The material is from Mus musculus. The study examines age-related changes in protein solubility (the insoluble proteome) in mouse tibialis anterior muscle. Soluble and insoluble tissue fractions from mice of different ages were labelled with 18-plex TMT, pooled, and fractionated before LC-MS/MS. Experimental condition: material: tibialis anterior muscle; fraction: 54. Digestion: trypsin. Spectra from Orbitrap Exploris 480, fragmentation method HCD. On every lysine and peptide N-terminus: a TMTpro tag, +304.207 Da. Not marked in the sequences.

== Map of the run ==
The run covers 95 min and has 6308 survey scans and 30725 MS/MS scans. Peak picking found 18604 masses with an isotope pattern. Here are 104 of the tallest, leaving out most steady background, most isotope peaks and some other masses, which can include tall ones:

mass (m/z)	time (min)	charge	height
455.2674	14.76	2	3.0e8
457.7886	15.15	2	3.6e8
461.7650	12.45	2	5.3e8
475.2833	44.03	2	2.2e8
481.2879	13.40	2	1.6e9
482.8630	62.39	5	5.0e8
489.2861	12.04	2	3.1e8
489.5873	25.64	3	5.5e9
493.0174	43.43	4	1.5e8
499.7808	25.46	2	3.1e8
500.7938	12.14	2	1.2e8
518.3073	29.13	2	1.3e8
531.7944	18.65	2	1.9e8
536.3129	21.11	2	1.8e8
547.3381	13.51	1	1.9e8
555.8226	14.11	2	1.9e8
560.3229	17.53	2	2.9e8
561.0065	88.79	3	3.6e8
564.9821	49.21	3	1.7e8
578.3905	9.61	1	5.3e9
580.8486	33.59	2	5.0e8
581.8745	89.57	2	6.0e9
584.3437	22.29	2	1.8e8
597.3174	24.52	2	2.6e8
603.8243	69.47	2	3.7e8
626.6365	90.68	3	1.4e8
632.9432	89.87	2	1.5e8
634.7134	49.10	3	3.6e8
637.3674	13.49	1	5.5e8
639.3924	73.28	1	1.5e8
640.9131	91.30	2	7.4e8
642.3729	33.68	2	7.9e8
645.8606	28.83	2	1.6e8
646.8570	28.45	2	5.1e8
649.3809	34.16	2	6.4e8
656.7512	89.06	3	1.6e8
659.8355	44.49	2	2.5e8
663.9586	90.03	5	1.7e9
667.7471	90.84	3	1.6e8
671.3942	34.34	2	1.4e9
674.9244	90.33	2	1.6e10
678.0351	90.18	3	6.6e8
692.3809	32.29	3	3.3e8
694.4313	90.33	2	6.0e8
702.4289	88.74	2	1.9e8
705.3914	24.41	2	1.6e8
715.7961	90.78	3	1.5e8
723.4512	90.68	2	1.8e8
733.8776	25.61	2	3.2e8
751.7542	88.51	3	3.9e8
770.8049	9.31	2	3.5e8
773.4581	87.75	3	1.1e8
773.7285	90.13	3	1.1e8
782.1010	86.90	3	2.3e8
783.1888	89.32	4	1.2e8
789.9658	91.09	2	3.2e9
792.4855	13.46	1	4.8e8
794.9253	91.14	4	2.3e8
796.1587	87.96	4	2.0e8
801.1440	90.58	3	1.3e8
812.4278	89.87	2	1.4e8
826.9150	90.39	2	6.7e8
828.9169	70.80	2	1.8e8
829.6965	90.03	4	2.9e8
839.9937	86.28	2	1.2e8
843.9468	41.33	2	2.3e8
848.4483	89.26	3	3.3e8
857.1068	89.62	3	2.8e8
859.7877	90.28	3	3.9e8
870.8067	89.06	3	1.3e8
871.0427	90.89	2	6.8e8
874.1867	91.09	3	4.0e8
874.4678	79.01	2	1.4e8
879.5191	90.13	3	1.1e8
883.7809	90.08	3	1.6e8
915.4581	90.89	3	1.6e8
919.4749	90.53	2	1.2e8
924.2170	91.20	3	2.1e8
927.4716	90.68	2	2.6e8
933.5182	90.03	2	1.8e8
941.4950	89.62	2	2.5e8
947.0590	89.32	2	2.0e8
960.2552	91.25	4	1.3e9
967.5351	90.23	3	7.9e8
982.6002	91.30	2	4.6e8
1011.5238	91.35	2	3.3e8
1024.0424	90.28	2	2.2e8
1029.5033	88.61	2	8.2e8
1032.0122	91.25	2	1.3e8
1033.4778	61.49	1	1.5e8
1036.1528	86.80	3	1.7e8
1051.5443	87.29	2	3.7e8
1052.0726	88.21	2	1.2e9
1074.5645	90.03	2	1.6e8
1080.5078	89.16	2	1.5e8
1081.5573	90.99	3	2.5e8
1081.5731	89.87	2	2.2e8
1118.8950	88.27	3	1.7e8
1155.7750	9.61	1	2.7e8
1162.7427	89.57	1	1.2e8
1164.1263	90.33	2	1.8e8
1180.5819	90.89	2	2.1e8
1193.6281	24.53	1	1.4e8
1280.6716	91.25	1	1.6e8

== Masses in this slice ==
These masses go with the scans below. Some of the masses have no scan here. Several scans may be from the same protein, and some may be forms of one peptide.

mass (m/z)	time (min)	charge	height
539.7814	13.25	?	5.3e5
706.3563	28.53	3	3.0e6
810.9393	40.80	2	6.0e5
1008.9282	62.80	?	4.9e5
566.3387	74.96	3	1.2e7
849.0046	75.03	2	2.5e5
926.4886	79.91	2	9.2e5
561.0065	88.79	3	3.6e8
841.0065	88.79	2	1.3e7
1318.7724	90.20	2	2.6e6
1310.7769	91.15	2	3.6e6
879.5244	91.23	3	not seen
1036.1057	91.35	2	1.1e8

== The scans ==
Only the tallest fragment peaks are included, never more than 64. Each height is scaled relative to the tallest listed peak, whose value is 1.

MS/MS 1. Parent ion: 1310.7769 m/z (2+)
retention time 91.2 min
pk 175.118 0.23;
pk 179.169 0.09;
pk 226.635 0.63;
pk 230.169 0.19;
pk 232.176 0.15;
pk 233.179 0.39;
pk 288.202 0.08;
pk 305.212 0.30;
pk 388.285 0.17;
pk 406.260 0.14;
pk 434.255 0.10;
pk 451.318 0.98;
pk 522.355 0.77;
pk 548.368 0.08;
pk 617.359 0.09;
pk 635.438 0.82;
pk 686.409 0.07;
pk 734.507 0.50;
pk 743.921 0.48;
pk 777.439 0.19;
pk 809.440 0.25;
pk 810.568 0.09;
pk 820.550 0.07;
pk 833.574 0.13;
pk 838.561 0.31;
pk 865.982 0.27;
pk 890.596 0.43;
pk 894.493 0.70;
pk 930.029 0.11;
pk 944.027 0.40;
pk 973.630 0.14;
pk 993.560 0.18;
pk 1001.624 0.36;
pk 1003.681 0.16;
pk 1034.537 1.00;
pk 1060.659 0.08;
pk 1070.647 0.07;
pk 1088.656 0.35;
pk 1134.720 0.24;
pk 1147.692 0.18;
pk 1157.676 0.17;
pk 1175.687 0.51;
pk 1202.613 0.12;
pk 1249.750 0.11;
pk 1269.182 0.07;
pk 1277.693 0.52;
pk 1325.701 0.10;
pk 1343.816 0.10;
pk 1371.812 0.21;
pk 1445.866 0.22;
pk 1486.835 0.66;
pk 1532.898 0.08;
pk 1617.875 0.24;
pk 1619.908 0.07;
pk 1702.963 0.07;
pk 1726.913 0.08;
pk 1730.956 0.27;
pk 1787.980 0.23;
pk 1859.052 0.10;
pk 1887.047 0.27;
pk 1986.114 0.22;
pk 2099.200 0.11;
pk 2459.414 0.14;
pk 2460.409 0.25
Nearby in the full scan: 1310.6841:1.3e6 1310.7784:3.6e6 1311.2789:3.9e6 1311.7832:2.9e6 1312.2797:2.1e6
Candidate sequences:
  TKYSSPVDMLGVVLAK [0.99]
Source protein: Nebulin (Neb, A0A571BF58)
Fragment matches:
451.318 → y1
522.355 → y2
635.438 → y3
734.507 → y4
833.574 → y5
890.596 → y6
1003.681 → y7
1134.720 → y8
1249.750 → y9
1445.866 → y11
1532.898 → y12
406.260 → b1
838.561 → b2
1001.624 → b3
1088.656 → b4
1175.687 → b5
1371.812 → b7
1486.835 → b8
743.921 → b8²⁺
1617.875 → b9
809.440 → b9²⁺
1730.956 → b10
865.982 → b10²⁺
1787.980 → b11
894.493 → b11²⁺
1887.047 → b12
944.027 → b12²⁺
1986.114 → b13
993.560 → b13²⁺
2099.200 → b14
820.550 → b2-H2O
1070.647 → b4-H2O
1157.676 → b5-H2O
810.568 → a2
973.630 → a3
1060.659 → a4
1147.692 → a5
1343.816 → a7
1702.963 → a10
1859.052 → a12
305.212 → cleaved tag

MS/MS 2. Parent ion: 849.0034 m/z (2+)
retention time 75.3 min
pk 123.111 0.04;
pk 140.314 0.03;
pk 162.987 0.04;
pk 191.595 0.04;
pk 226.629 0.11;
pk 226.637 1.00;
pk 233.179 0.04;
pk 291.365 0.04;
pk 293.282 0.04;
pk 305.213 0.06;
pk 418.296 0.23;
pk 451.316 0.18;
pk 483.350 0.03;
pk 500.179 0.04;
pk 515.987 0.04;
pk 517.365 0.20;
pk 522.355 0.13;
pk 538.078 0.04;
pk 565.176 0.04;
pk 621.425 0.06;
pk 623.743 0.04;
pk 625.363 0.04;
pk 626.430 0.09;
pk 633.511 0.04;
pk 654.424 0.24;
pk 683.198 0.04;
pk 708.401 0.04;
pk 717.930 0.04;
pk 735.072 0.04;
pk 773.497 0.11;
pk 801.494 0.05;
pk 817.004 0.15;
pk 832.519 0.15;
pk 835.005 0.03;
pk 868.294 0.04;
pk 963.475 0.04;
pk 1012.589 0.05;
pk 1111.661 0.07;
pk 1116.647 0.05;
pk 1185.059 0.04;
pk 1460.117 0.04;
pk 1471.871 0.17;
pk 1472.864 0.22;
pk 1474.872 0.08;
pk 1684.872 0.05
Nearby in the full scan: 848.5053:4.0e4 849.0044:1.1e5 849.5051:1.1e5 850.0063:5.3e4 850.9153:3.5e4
Candidate sequences:
  LVHFM(+15.99)QVAK [0.99]
Source protein: Nebulin (Neb, A0A571BF58)
Fragment matches:
451.316 → y1
522.355 → y2
621.425 → y3
418.296 → b1
517.365 → b2
654.424 → b3
801.494 → b4
832.519 → y5-CH4SO
1116.647 → y7-CH4SO
1012.589 → b6-CH4SO
1111.661 → b7-CH4SO
626.430 → a3
773.497 → a4
817.004 → p-CH4SO²⁺
305.213 → cleaved tag

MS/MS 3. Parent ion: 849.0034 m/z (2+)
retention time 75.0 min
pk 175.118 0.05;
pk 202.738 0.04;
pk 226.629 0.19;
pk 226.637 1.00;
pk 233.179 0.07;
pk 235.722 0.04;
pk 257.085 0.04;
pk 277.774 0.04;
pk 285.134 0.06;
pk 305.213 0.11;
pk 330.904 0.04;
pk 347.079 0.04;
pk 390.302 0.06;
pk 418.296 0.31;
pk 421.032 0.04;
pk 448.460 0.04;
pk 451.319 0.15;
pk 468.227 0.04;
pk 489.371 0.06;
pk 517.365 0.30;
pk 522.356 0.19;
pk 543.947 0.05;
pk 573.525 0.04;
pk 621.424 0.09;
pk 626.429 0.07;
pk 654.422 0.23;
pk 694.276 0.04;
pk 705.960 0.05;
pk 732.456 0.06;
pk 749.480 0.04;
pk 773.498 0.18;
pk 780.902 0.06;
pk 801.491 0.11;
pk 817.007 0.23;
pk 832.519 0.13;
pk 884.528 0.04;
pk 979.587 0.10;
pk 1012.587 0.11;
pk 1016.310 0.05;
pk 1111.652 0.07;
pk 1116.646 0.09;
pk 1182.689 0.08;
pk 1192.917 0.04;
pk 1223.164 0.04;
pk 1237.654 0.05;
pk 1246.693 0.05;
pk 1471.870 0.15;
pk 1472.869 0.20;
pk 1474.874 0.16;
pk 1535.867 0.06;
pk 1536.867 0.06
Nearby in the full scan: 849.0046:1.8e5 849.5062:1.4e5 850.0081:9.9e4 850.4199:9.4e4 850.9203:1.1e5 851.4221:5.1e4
The same precursor as scan 2 and at about the same time. Shared peaks include that scan's b1, b2, b3, b4, y1, y2 and y3.
Candidate sequences:
  LVHFM(+15.99)QVAK [0.99]
Source protein: Nebulin (Neb, A0A571BF58)
Fragment matches:
451.319 → y1
522.356 → y2
621.424 → y3
749.480 → y4
418.296 → b1
517.365 → b2
654.422 → b3
801.491 → b4
1246.693 → b8
732.456 → y4-NH3
832.519 → y5-CH4SO
979.587 → y6-CH4SO
1116.646 → y7-CH4SO
884.528 → b5-CH4SO
1012.587 → b6-CH4SO
1111.652 → b7-CH4SO
1182.689 → b8-CH4SO
390.302 → a1
489.371 → a2
626.429 → a3
773.498 → a4
817.007 → p-CH4SO²⁺
305.213 → cleaved tag

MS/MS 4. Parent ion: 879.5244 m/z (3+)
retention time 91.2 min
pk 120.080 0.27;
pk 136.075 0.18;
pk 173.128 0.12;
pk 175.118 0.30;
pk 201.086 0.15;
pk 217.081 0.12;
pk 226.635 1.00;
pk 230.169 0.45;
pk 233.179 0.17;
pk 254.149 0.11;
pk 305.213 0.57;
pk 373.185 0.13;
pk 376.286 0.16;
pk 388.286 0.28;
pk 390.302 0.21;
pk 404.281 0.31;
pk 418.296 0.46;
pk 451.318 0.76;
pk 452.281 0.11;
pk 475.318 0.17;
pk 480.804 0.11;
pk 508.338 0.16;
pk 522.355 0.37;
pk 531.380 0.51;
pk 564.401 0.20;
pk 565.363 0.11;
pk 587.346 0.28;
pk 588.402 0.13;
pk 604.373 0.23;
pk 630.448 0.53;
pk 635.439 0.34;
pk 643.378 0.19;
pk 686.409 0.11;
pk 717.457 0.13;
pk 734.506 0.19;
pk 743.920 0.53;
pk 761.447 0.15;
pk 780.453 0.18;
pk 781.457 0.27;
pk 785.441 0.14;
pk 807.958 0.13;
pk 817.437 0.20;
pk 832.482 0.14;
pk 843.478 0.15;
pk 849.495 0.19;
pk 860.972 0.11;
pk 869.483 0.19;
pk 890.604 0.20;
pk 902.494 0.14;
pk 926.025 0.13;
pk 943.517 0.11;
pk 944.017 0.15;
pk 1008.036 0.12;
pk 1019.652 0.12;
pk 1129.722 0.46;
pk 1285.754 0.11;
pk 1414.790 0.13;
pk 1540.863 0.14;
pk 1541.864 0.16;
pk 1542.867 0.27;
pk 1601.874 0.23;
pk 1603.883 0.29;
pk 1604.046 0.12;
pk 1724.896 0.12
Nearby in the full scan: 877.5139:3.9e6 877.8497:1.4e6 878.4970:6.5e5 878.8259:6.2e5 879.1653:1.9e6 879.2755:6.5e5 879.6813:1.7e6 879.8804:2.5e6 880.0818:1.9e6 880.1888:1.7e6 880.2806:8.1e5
Against scan 1, the neutral mass is about 16.01 Da heavier. Recurring here: that scan's b8²⁺, y1, y2, y3, y4 and y6. Shifted by that mass, divided by the ion's charge: scan 1's b9²⁺ to 817.437, b11²⁺ to 902.494.
Candidate sequences:
  TKYSSPVDM(+15.99)LGVVLAK [0.90]
Source protein: Nebulin (Neb, A0A571BF58)
Fragment matches:
451.318 → y1
522.355 → y2
635.439 → y3
734.506 → y4
890.604 → y6
686.409 → b7²⁺
743.920 → b8²⁺
817.437 → b9²⁺
902.494 → b11²⁺
943.517 → b12-NH3²⁺
136.075 → Y immonium
305.213 → cleaved tag
944.017 → b12-NH3²⁺ 13C

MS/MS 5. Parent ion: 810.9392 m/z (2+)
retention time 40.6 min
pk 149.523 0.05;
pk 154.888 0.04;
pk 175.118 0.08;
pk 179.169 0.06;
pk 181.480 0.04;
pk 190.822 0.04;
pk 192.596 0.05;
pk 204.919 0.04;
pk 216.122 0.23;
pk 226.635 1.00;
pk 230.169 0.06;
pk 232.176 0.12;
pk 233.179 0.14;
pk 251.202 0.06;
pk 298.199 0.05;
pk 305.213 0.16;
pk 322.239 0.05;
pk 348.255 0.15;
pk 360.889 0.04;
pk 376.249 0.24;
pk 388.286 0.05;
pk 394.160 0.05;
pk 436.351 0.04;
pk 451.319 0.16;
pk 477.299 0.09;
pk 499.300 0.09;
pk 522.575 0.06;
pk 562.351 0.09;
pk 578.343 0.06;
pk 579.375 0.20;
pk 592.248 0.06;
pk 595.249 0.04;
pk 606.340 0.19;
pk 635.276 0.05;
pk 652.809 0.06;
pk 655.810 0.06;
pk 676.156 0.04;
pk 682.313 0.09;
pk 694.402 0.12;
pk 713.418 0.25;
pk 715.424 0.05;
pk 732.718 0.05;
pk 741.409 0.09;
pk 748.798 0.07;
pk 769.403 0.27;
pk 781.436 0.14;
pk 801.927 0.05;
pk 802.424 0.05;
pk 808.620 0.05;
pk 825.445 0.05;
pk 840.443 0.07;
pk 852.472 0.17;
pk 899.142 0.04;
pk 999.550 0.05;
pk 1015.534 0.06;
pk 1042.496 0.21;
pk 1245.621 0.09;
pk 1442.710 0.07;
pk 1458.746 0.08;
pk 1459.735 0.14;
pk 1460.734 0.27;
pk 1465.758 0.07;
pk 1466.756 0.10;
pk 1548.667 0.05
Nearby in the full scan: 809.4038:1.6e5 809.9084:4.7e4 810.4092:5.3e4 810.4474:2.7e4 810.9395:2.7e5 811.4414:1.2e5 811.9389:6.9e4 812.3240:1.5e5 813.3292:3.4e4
Candidate sequences:
  ATEYASDQK [0.99]
Source protein: Nebulin (Neb, A0A571BF58)
Fragment matches:
451.319 → y1
579.375 → y2
694.402 → y3
781.436 → y4
852.472 → y5
1015.534 → y6
1245.621 → y8
376.249 → b1
477.299 → b2
606.340 → b3
769.403 → b4
840.443 → b5
1042.496 → b7
562.351 → y2-NH3
348.255 → a1
578.343 → a3
741.409 → a4
801.927 → p-H2O²⁺
802.424 → p-NH3²⁺
394.160 → int TEY
305.213 → cleaved tag

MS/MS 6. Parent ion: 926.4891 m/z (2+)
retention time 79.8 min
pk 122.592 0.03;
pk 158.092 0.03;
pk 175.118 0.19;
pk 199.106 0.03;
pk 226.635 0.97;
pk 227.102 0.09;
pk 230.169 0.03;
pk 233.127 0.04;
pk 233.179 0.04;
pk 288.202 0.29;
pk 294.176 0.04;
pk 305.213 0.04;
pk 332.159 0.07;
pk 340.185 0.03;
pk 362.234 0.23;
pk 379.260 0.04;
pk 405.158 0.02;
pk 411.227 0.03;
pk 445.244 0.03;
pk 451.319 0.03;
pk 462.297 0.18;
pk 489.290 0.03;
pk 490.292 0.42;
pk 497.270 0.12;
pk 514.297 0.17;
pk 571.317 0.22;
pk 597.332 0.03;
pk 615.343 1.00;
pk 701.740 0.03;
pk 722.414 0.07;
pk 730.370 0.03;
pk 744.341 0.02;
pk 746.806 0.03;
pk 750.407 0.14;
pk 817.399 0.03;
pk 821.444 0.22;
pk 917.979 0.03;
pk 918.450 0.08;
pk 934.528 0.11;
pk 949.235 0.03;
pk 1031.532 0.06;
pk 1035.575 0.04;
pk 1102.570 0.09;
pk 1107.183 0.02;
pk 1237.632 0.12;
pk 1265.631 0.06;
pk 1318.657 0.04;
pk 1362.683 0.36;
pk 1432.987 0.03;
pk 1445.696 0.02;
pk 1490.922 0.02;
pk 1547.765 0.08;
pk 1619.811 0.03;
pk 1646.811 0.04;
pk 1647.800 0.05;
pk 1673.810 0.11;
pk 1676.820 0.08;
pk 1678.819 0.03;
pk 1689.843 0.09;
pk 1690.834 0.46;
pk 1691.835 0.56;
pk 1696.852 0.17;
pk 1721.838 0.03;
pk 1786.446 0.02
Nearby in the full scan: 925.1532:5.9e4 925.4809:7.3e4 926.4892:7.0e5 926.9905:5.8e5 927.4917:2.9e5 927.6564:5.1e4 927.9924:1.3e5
Candidate sequences:
  GQPYAITSDTPELR [0.99]
Source protein: Nebulin (Neb, A0A571BF58)
Fragment matches:
175.118 → y1
288.202 → y2
514.297 → y4
615.343 → y5
730.370 → y6
817.399 → y7
918.450 → y8
1031.532 → y9
1102.570 → y10
1265.631 → y11
1362.683 → y12
362.234 → b1
490.292 → b2
750.407 → b4
821.444 → b5
934.528 → b6
1035.575 → b7
1237.632 → b9
158.092 → y1-NH3
497.270 → y4-NH3
597.332 → y5-H2O
462.297 → a2
722.414 → a4
917.979 → p-NH3²⁺
199.106 → int TP
227.102 → int PE
332.159 → int PYA
340.185 → int PEL
405.158 → int TSDT
445.244 → int PYAI
305.213 → cleaved tag

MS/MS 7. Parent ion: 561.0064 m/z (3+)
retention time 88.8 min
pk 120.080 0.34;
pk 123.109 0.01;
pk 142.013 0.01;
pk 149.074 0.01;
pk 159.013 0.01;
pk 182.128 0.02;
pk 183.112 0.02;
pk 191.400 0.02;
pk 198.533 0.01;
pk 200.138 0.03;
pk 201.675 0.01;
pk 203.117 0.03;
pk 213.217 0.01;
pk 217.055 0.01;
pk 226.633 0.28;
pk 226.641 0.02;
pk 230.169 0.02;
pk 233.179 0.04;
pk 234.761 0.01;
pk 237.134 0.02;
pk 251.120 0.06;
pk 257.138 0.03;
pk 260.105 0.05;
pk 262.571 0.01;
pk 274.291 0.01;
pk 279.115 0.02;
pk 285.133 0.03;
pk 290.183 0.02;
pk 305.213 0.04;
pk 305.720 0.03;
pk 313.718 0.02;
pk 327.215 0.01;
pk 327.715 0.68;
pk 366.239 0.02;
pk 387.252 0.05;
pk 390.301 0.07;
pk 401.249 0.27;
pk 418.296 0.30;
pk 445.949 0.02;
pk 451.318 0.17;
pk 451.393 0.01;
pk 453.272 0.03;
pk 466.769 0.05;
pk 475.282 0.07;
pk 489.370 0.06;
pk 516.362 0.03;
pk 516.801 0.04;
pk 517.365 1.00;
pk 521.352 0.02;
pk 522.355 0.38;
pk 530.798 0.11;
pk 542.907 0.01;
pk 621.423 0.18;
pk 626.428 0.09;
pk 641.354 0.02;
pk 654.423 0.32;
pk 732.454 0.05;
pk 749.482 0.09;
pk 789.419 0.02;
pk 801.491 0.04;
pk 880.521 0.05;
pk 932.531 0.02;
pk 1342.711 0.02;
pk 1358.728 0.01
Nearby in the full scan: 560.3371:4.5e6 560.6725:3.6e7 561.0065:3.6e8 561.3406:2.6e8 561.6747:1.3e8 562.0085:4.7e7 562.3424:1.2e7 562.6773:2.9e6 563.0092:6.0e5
Against scan 2, the neutral mass is about 15.99 Da lighter. The peaks in common include that scan's b1, b2, b3, b4, y1, y2 and y3.
Candidate sequences:
  LVHFMQVAK [0.99]
Source protein: Nebulin (Neb, A0A571BF58)
Fragment matches:
451.318 → y1
522.355 → y2
621.423 → y3
749.482 → y4
880.521 → y5
418.296 → b1
517.365 → b2
654.423 → b3
327.715 → b3²⁺
801.491 → b4
401.249 → b4²⁺
932.531 → b5
466.769 → b5²⁺
530.798 → b6²⁺
732.454 → y4-NH3
390.301 → a1
489.370 → a2
626.428 → a3
237.134 → int VH
251.120 → int FM-CO
257.138 → int HF-CO
260.105 → int MQ
279.115 → int FM
285.133 → int HF
120.080 → F immonium
305.213 → cleaved tag

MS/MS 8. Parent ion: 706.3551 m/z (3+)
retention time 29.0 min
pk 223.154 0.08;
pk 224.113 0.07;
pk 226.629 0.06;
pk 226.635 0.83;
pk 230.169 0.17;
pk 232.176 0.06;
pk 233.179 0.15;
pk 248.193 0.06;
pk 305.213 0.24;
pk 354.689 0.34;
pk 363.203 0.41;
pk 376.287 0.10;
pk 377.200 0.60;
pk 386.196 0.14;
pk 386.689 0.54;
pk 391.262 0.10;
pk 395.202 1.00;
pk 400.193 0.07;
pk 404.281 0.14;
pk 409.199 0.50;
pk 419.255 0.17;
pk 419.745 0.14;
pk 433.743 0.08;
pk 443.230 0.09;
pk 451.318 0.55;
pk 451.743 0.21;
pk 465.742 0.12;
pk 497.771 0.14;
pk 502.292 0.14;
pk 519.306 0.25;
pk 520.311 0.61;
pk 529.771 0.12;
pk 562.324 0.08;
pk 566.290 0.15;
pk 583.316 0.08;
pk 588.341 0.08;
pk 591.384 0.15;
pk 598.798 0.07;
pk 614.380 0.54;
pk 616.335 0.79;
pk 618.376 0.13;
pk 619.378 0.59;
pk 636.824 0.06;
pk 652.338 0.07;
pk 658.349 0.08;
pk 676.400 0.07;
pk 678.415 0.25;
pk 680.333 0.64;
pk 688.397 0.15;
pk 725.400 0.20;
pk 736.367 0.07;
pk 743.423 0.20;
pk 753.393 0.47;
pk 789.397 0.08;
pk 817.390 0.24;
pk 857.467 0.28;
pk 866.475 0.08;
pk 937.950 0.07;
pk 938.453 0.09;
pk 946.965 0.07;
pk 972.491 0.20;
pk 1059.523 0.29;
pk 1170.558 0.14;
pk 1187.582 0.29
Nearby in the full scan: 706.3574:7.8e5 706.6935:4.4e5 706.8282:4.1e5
Candidate sequences:
  NM(+15.99)NHIQSDNEYK [0.99]
Source protein: Nebulin (Neb, A0A571BF58)
Fragment matches:
451.318 → y1
614.380 → y2
743.423 → y3
857.467 → y4
972.491 → y5
1059.523 → y6
1187.582 → y7
419.255 → b1
566.290 → b2
680.333 → b3
817.390 → b4
409.199 → b4²⁺
465.742 → b5²⁺
529.771 → b6²⁺
1170.558 → y7-NH3
502.292 → b2-CH4SO
616.335 → b3-CH4SO
753.393 → b4-CH4SO
400.193 → b4-H2O²⁺
866.475 → b5-CH4SO
391.262 → a1
652.338 → a3
789.397 → a4
305.213 → cleaved tag

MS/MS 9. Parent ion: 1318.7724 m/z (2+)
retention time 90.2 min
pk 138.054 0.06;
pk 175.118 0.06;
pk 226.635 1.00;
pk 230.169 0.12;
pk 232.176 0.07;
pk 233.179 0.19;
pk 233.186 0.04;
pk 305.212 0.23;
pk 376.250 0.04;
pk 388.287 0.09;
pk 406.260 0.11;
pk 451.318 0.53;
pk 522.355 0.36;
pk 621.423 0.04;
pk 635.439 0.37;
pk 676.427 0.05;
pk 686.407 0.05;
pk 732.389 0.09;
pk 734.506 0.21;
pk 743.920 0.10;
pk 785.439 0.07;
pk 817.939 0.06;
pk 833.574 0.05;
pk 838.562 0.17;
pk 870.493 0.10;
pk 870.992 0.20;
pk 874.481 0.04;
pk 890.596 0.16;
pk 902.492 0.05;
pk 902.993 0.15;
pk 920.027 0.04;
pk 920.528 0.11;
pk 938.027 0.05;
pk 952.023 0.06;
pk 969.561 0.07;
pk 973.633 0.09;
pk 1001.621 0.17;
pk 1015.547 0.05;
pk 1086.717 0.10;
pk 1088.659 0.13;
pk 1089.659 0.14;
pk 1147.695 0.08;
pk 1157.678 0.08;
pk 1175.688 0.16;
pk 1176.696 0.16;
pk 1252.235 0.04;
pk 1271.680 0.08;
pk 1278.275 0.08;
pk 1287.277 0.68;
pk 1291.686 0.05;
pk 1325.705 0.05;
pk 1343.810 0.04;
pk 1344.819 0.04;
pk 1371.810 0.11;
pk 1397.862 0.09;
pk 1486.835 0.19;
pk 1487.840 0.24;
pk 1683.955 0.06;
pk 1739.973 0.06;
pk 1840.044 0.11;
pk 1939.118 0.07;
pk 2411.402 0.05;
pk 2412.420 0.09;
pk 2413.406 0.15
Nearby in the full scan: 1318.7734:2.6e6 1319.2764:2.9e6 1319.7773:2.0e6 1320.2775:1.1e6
The same neutral mass as scan 4, in a different charge state. The peaks in common include that scan's b8²⁺, b11²⁺, y1, y2, y3, y4 and y6.
Candidate sequences:
  TKYSSPVDM(+15.99)LGVVLAK [0.99]
Source protein: Nebulin (Neb, A0A571BF58)
Fragment matches:
451.318 → y1
522.355 → y2
635.439 → y3
734.506 → y4
833.574 → y5
890.596 → y6
406.260 → b1
838.562 → b2
1001.621 → b3
1088.659 → b4
1175.688 → b5
1371.810 → b7
1486.835 → b8
743.920 → b8²⁺
902.492 → b11²⁺
952.023 → b12²⁺
1086.717 → y8-CH4SO
1397.862 → y11-CH4SO
1157.678 → b5-H2O
1739.973 → b11-CH4SO
973.633 → a3
1147.695 → a5
1343.810 → a7
305.212 → cleaved tag
1089.659 → b4 13C
1176.696 → b5 13C
1344.819 → a7 13C
1487.840 → b8 13C

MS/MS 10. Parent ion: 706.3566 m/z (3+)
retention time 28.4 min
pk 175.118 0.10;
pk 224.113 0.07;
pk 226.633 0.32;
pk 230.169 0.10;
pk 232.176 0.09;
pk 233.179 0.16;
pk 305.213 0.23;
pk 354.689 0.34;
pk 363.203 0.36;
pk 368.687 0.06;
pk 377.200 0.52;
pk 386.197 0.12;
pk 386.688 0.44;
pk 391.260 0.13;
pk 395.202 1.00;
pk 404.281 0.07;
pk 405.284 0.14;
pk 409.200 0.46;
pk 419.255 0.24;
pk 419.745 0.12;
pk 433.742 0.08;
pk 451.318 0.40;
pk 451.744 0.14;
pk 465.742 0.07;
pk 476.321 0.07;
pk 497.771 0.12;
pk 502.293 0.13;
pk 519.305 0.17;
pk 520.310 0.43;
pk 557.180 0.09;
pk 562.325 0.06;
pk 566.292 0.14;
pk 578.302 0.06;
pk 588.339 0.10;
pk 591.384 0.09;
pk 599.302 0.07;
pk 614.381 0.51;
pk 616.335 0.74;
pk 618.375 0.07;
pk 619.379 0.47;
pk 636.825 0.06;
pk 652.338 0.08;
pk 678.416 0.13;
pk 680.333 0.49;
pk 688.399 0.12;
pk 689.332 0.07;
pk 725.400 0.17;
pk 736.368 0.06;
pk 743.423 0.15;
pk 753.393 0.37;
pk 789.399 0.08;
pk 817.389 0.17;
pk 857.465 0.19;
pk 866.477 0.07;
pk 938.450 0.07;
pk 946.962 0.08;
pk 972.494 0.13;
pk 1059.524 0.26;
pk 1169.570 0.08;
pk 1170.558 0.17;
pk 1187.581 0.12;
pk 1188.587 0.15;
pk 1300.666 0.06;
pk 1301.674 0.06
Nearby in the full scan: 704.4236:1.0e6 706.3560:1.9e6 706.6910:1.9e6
Same precursor as scan 8. The peaks in common include that scan's b5²⁺, y1, y2, y3, y4, y5, y6 and y7.
Candidate sequences:
  NM(+15.99)NHIQSDNEYK [0.99]
Source protein: Nebulin (Neb, A0A571BF58)
Fragment matches:
451.318 → y1
614.381 → y2
743.423 → y3
857.465 → y4
972.494 → y5
1059.524 → y6
1187.581 → y7
1300.666 → y8
419.255 → b1
566.292 → b2
680.333 → b3
817.389 → b4
409.200 → b4²⁺
465.742 → b5²⁺
1169.570 → y7-H2O
1170.558 → y7-NH3
502.293 → b2-CH4SO
616.335 → b3-CH4SO
753.393 → b4-CH4SO
866.477 → b5-CH4SO
391.260 → a1
652.338 → a3
789.399 → a4
305.213 → cleaved tag
1188.587 → y7 13C
1301.674 → y8 13C

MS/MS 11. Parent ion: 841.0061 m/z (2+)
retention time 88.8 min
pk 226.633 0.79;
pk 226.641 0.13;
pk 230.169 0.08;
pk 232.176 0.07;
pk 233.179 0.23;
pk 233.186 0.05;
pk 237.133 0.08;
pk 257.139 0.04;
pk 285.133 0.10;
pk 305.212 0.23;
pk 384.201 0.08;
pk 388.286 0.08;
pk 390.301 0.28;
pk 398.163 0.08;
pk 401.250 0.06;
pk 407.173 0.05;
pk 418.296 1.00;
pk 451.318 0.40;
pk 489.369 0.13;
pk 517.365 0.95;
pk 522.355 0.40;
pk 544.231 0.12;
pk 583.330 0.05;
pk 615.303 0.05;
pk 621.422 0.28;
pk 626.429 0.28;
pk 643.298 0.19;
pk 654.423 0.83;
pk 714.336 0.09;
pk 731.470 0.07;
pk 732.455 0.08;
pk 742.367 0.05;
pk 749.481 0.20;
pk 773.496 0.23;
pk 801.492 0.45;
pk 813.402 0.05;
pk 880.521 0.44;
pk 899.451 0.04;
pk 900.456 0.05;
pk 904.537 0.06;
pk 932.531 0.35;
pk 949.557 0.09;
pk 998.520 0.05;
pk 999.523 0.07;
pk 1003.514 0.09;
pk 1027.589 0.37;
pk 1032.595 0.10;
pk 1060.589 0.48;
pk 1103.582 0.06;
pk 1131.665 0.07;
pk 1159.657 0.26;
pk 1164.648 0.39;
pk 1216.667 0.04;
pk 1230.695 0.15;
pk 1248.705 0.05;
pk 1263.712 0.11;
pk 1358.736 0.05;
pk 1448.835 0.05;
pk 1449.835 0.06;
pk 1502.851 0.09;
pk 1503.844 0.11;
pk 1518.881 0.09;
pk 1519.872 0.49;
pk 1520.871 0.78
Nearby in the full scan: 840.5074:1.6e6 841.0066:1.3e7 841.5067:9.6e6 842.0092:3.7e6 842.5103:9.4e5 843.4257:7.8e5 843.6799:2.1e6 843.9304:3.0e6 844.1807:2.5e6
Same neutral mass as scan 7, in a different charge state and at about the same time. Recurring here: scan 7's b4, b4²⁺, b5, y1, y2, y3, y4 and y5.
Candidate sequences:
  LVHFMQVAK [0.99]
Source protein: Nebulin (Neb, A0A571BF58)
Fragment matches:
451.318 → y1
522.355 → y2
621.422 → y3
749.481 → y4
880.521 → y5
1027.589 → y6
1164.648 → y7
1263.712 → y8
418.296 → b1
517.365 → b2
654.423 → b3
801.492 → b4
401.250 → b4²⁺
932.531 → b5
1060.589 → b6
1159.657 → b7
1230.695 → b8
731.470 → y4-H2O
732.455 → y4-NH3
390.301 → a1
489.369 → a2
626.429 → a3
773.496 → a4
904.537 → a5
1032.595 → a6
1131.665 → a7
237.133 → int VH
257.139 → int HF-CO
285.133 → int HF
384.201 → int VHF
407.173 → int FMQ
544.231 → int HFMQ
305.212 → cleaved tag

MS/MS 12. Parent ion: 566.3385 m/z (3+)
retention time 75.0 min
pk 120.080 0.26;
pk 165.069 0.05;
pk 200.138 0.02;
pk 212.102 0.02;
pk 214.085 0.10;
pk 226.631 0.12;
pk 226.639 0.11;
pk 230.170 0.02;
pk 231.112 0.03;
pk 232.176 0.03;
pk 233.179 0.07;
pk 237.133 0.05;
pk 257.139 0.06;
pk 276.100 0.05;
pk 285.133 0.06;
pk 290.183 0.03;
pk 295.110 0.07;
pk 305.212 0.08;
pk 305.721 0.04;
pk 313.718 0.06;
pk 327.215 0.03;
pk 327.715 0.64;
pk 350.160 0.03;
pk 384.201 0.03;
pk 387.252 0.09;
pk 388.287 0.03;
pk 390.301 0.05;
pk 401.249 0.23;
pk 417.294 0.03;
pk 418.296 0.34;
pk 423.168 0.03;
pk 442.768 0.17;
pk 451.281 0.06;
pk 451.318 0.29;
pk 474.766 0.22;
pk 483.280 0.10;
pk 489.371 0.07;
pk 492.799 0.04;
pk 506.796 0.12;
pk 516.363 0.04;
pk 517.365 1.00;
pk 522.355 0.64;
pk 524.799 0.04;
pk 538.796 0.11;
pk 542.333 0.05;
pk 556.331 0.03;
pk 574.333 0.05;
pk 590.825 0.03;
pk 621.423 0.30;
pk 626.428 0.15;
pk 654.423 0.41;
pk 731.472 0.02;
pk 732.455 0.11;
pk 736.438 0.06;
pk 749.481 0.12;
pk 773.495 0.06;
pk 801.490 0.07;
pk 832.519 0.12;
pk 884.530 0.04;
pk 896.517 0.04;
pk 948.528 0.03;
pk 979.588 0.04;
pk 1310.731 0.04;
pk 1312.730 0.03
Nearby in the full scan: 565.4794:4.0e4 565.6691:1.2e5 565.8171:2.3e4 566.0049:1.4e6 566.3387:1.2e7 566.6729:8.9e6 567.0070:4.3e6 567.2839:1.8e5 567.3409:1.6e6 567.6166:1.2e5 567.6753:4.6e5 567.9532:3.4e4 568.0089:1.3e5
Same neutral mass as scan 2, at another charge and at about the same time. Recurring here: scan 2's b1, b2, b3, b4, y1, y2 and y3.
Candidate sequences:
  LVHFM(+15.99)QVAK [0.99]
Source protein: Nebulin (Neb, A0A571BF58)
Fragment matches:
451.318 → y1
522.355 → y2
621.423 → y3
749.481 → y4
896.517 → y5
590.825 → y7²⁺
418.296 → b1
517.365 → b2
654.423 → b3
327.715 → b3²⁺
801.490 → b4
401.249 → b4²⁺
948.528 → b5
474.766 → b5²⁺
538.796 → b6²⁺
731.472 → y4-H2O
732.455 → y4-NH3
832.519 → y5-CH4SO
979.588 → y6-CH4SO
884.530 → b5-CH4SO
390.301 → a1
489.371 → a2
626.428 → a3
773.495 → a4
237.133 → int VH
257.139 → int HF-CO
276.100 → int M(+15.99)Q
285.133 → int HF
295.110 → int FM(+15.99)
384.201 → int VHF
423.168 → int FM(+15.99)Q
120.080 → F immonium
305.212 → cleaved tag

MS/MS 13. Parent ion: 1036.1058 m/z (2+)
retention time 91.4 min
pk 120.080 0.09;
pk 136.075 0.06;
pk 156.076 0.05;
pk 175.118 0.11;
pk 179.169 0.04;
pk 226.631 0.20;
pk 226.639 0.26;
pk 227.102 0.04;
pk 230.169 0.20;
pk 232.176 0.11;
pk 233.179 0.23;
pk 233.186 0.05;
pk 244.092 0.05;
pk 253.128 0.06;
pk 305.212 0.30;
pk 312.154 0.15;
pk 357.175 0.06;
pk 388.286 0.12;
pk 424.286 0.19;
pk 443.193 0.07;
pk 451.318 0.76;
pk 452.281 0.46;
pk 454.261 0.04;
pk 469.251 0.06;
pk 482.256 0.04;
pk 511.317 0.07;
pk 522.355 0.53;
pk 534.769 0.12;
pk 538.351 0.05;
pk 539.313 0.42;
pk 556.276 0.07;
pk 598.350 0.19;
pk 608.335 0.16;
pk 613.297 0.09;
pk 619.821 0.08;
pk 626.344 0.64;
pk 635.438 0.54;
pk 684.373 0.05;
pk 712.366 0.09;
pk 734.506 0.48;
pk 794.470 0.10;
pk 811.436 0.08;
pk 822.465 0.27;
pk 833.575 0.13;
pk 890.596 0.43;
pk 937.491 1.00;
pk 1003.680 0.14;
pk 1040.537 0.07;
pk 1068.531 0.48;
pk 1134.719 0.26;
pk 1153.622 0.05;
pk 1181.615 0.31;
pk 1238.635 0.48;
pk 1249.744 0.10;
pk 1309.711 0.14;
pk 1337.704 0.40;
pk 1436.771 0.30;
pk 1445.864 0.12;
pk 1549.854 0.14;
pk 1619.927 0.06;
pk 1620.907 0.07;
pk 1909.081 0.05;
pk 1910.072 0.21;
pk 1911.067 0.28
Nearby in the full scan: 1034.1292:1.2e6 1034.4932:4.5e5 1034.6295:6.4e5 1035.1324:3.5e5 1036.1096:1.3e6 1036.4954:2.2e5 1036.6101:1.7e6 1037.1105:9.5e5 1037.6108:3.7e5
Candidate sequences:
  FSSPVDMLGVVLAK [0.99]
Source protein: Nebulin (Neb, A0A571BF58)
Fragment matches:
451.318 → y1
522.355 → y2
635.438 → y3
734.506 → y4
833.575 → y5
890.596 → y6
1003.680 → y7
1134.719 → y8
1249.744 → y9
1445.864 → y11
1619.927 → y13
452.281 → b1
539.313 → b2
626.344 → b3
822.465 → b5
937.491 → b6
1068.531 → b7
1181.615 → b8
1238.635 → b9
1337.704 → b10
1436.771 → b11
1549.854 → b12
608.335 → b3-H2O
424.286 → a1
511.317 → a2
598.350 → a3
794.470 → a5
1040.537 → a7
1153.622 → a8
1309.711 → a10
312.154 → int PVD
443.193 → int PVDM
556.276 → int PVDML
613.297 → int PVDMLG
120.080 → F immonium
305.212 → cleaved tag
1620.907 → y13 13C

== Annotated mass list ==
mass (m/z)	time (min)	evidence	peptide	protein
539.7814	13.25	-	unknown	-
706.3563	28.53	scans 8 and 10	NM(+15.99)NHIQSDNEYK	Neb
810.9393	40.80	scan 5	ATEYASDQK	Neb
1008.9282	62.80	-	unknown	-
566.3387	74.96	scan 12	LVHFM(+15.99)QVAK	Neb
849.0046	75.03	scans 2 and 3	LVHFM(+15.99)QVAK	Neb
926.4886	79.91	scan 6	GQPYAITSDTPELR	Neb
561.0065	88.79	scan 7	LVHFMQVAK	Neb
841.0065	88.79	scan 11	LVHFMQVAK	Neb
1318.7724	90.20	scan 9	TKYSSPVDM(+15.99)LGVVLAK	Neb
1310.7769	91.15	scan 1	TKYSSPVDMLGVVLAK	Neb
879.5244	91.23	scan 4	TKYSSPVDM(+15.99)LGVVLAK	Neb
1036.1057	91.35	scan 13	FSSPVDMLGVVLAK	Neb

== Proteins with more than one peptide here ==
- Scans 1, 2, 3, 4, 5, 6, 7, 8, 9, 10, 11, 12 and 13: 6 peptides of Nebulin (Neb, A0A571BF58). These scans cover residues 105-118, 1838-1846, 2153-2164, 2190-2198, 2593-2608 and 4053-4066 of its 7523 residues.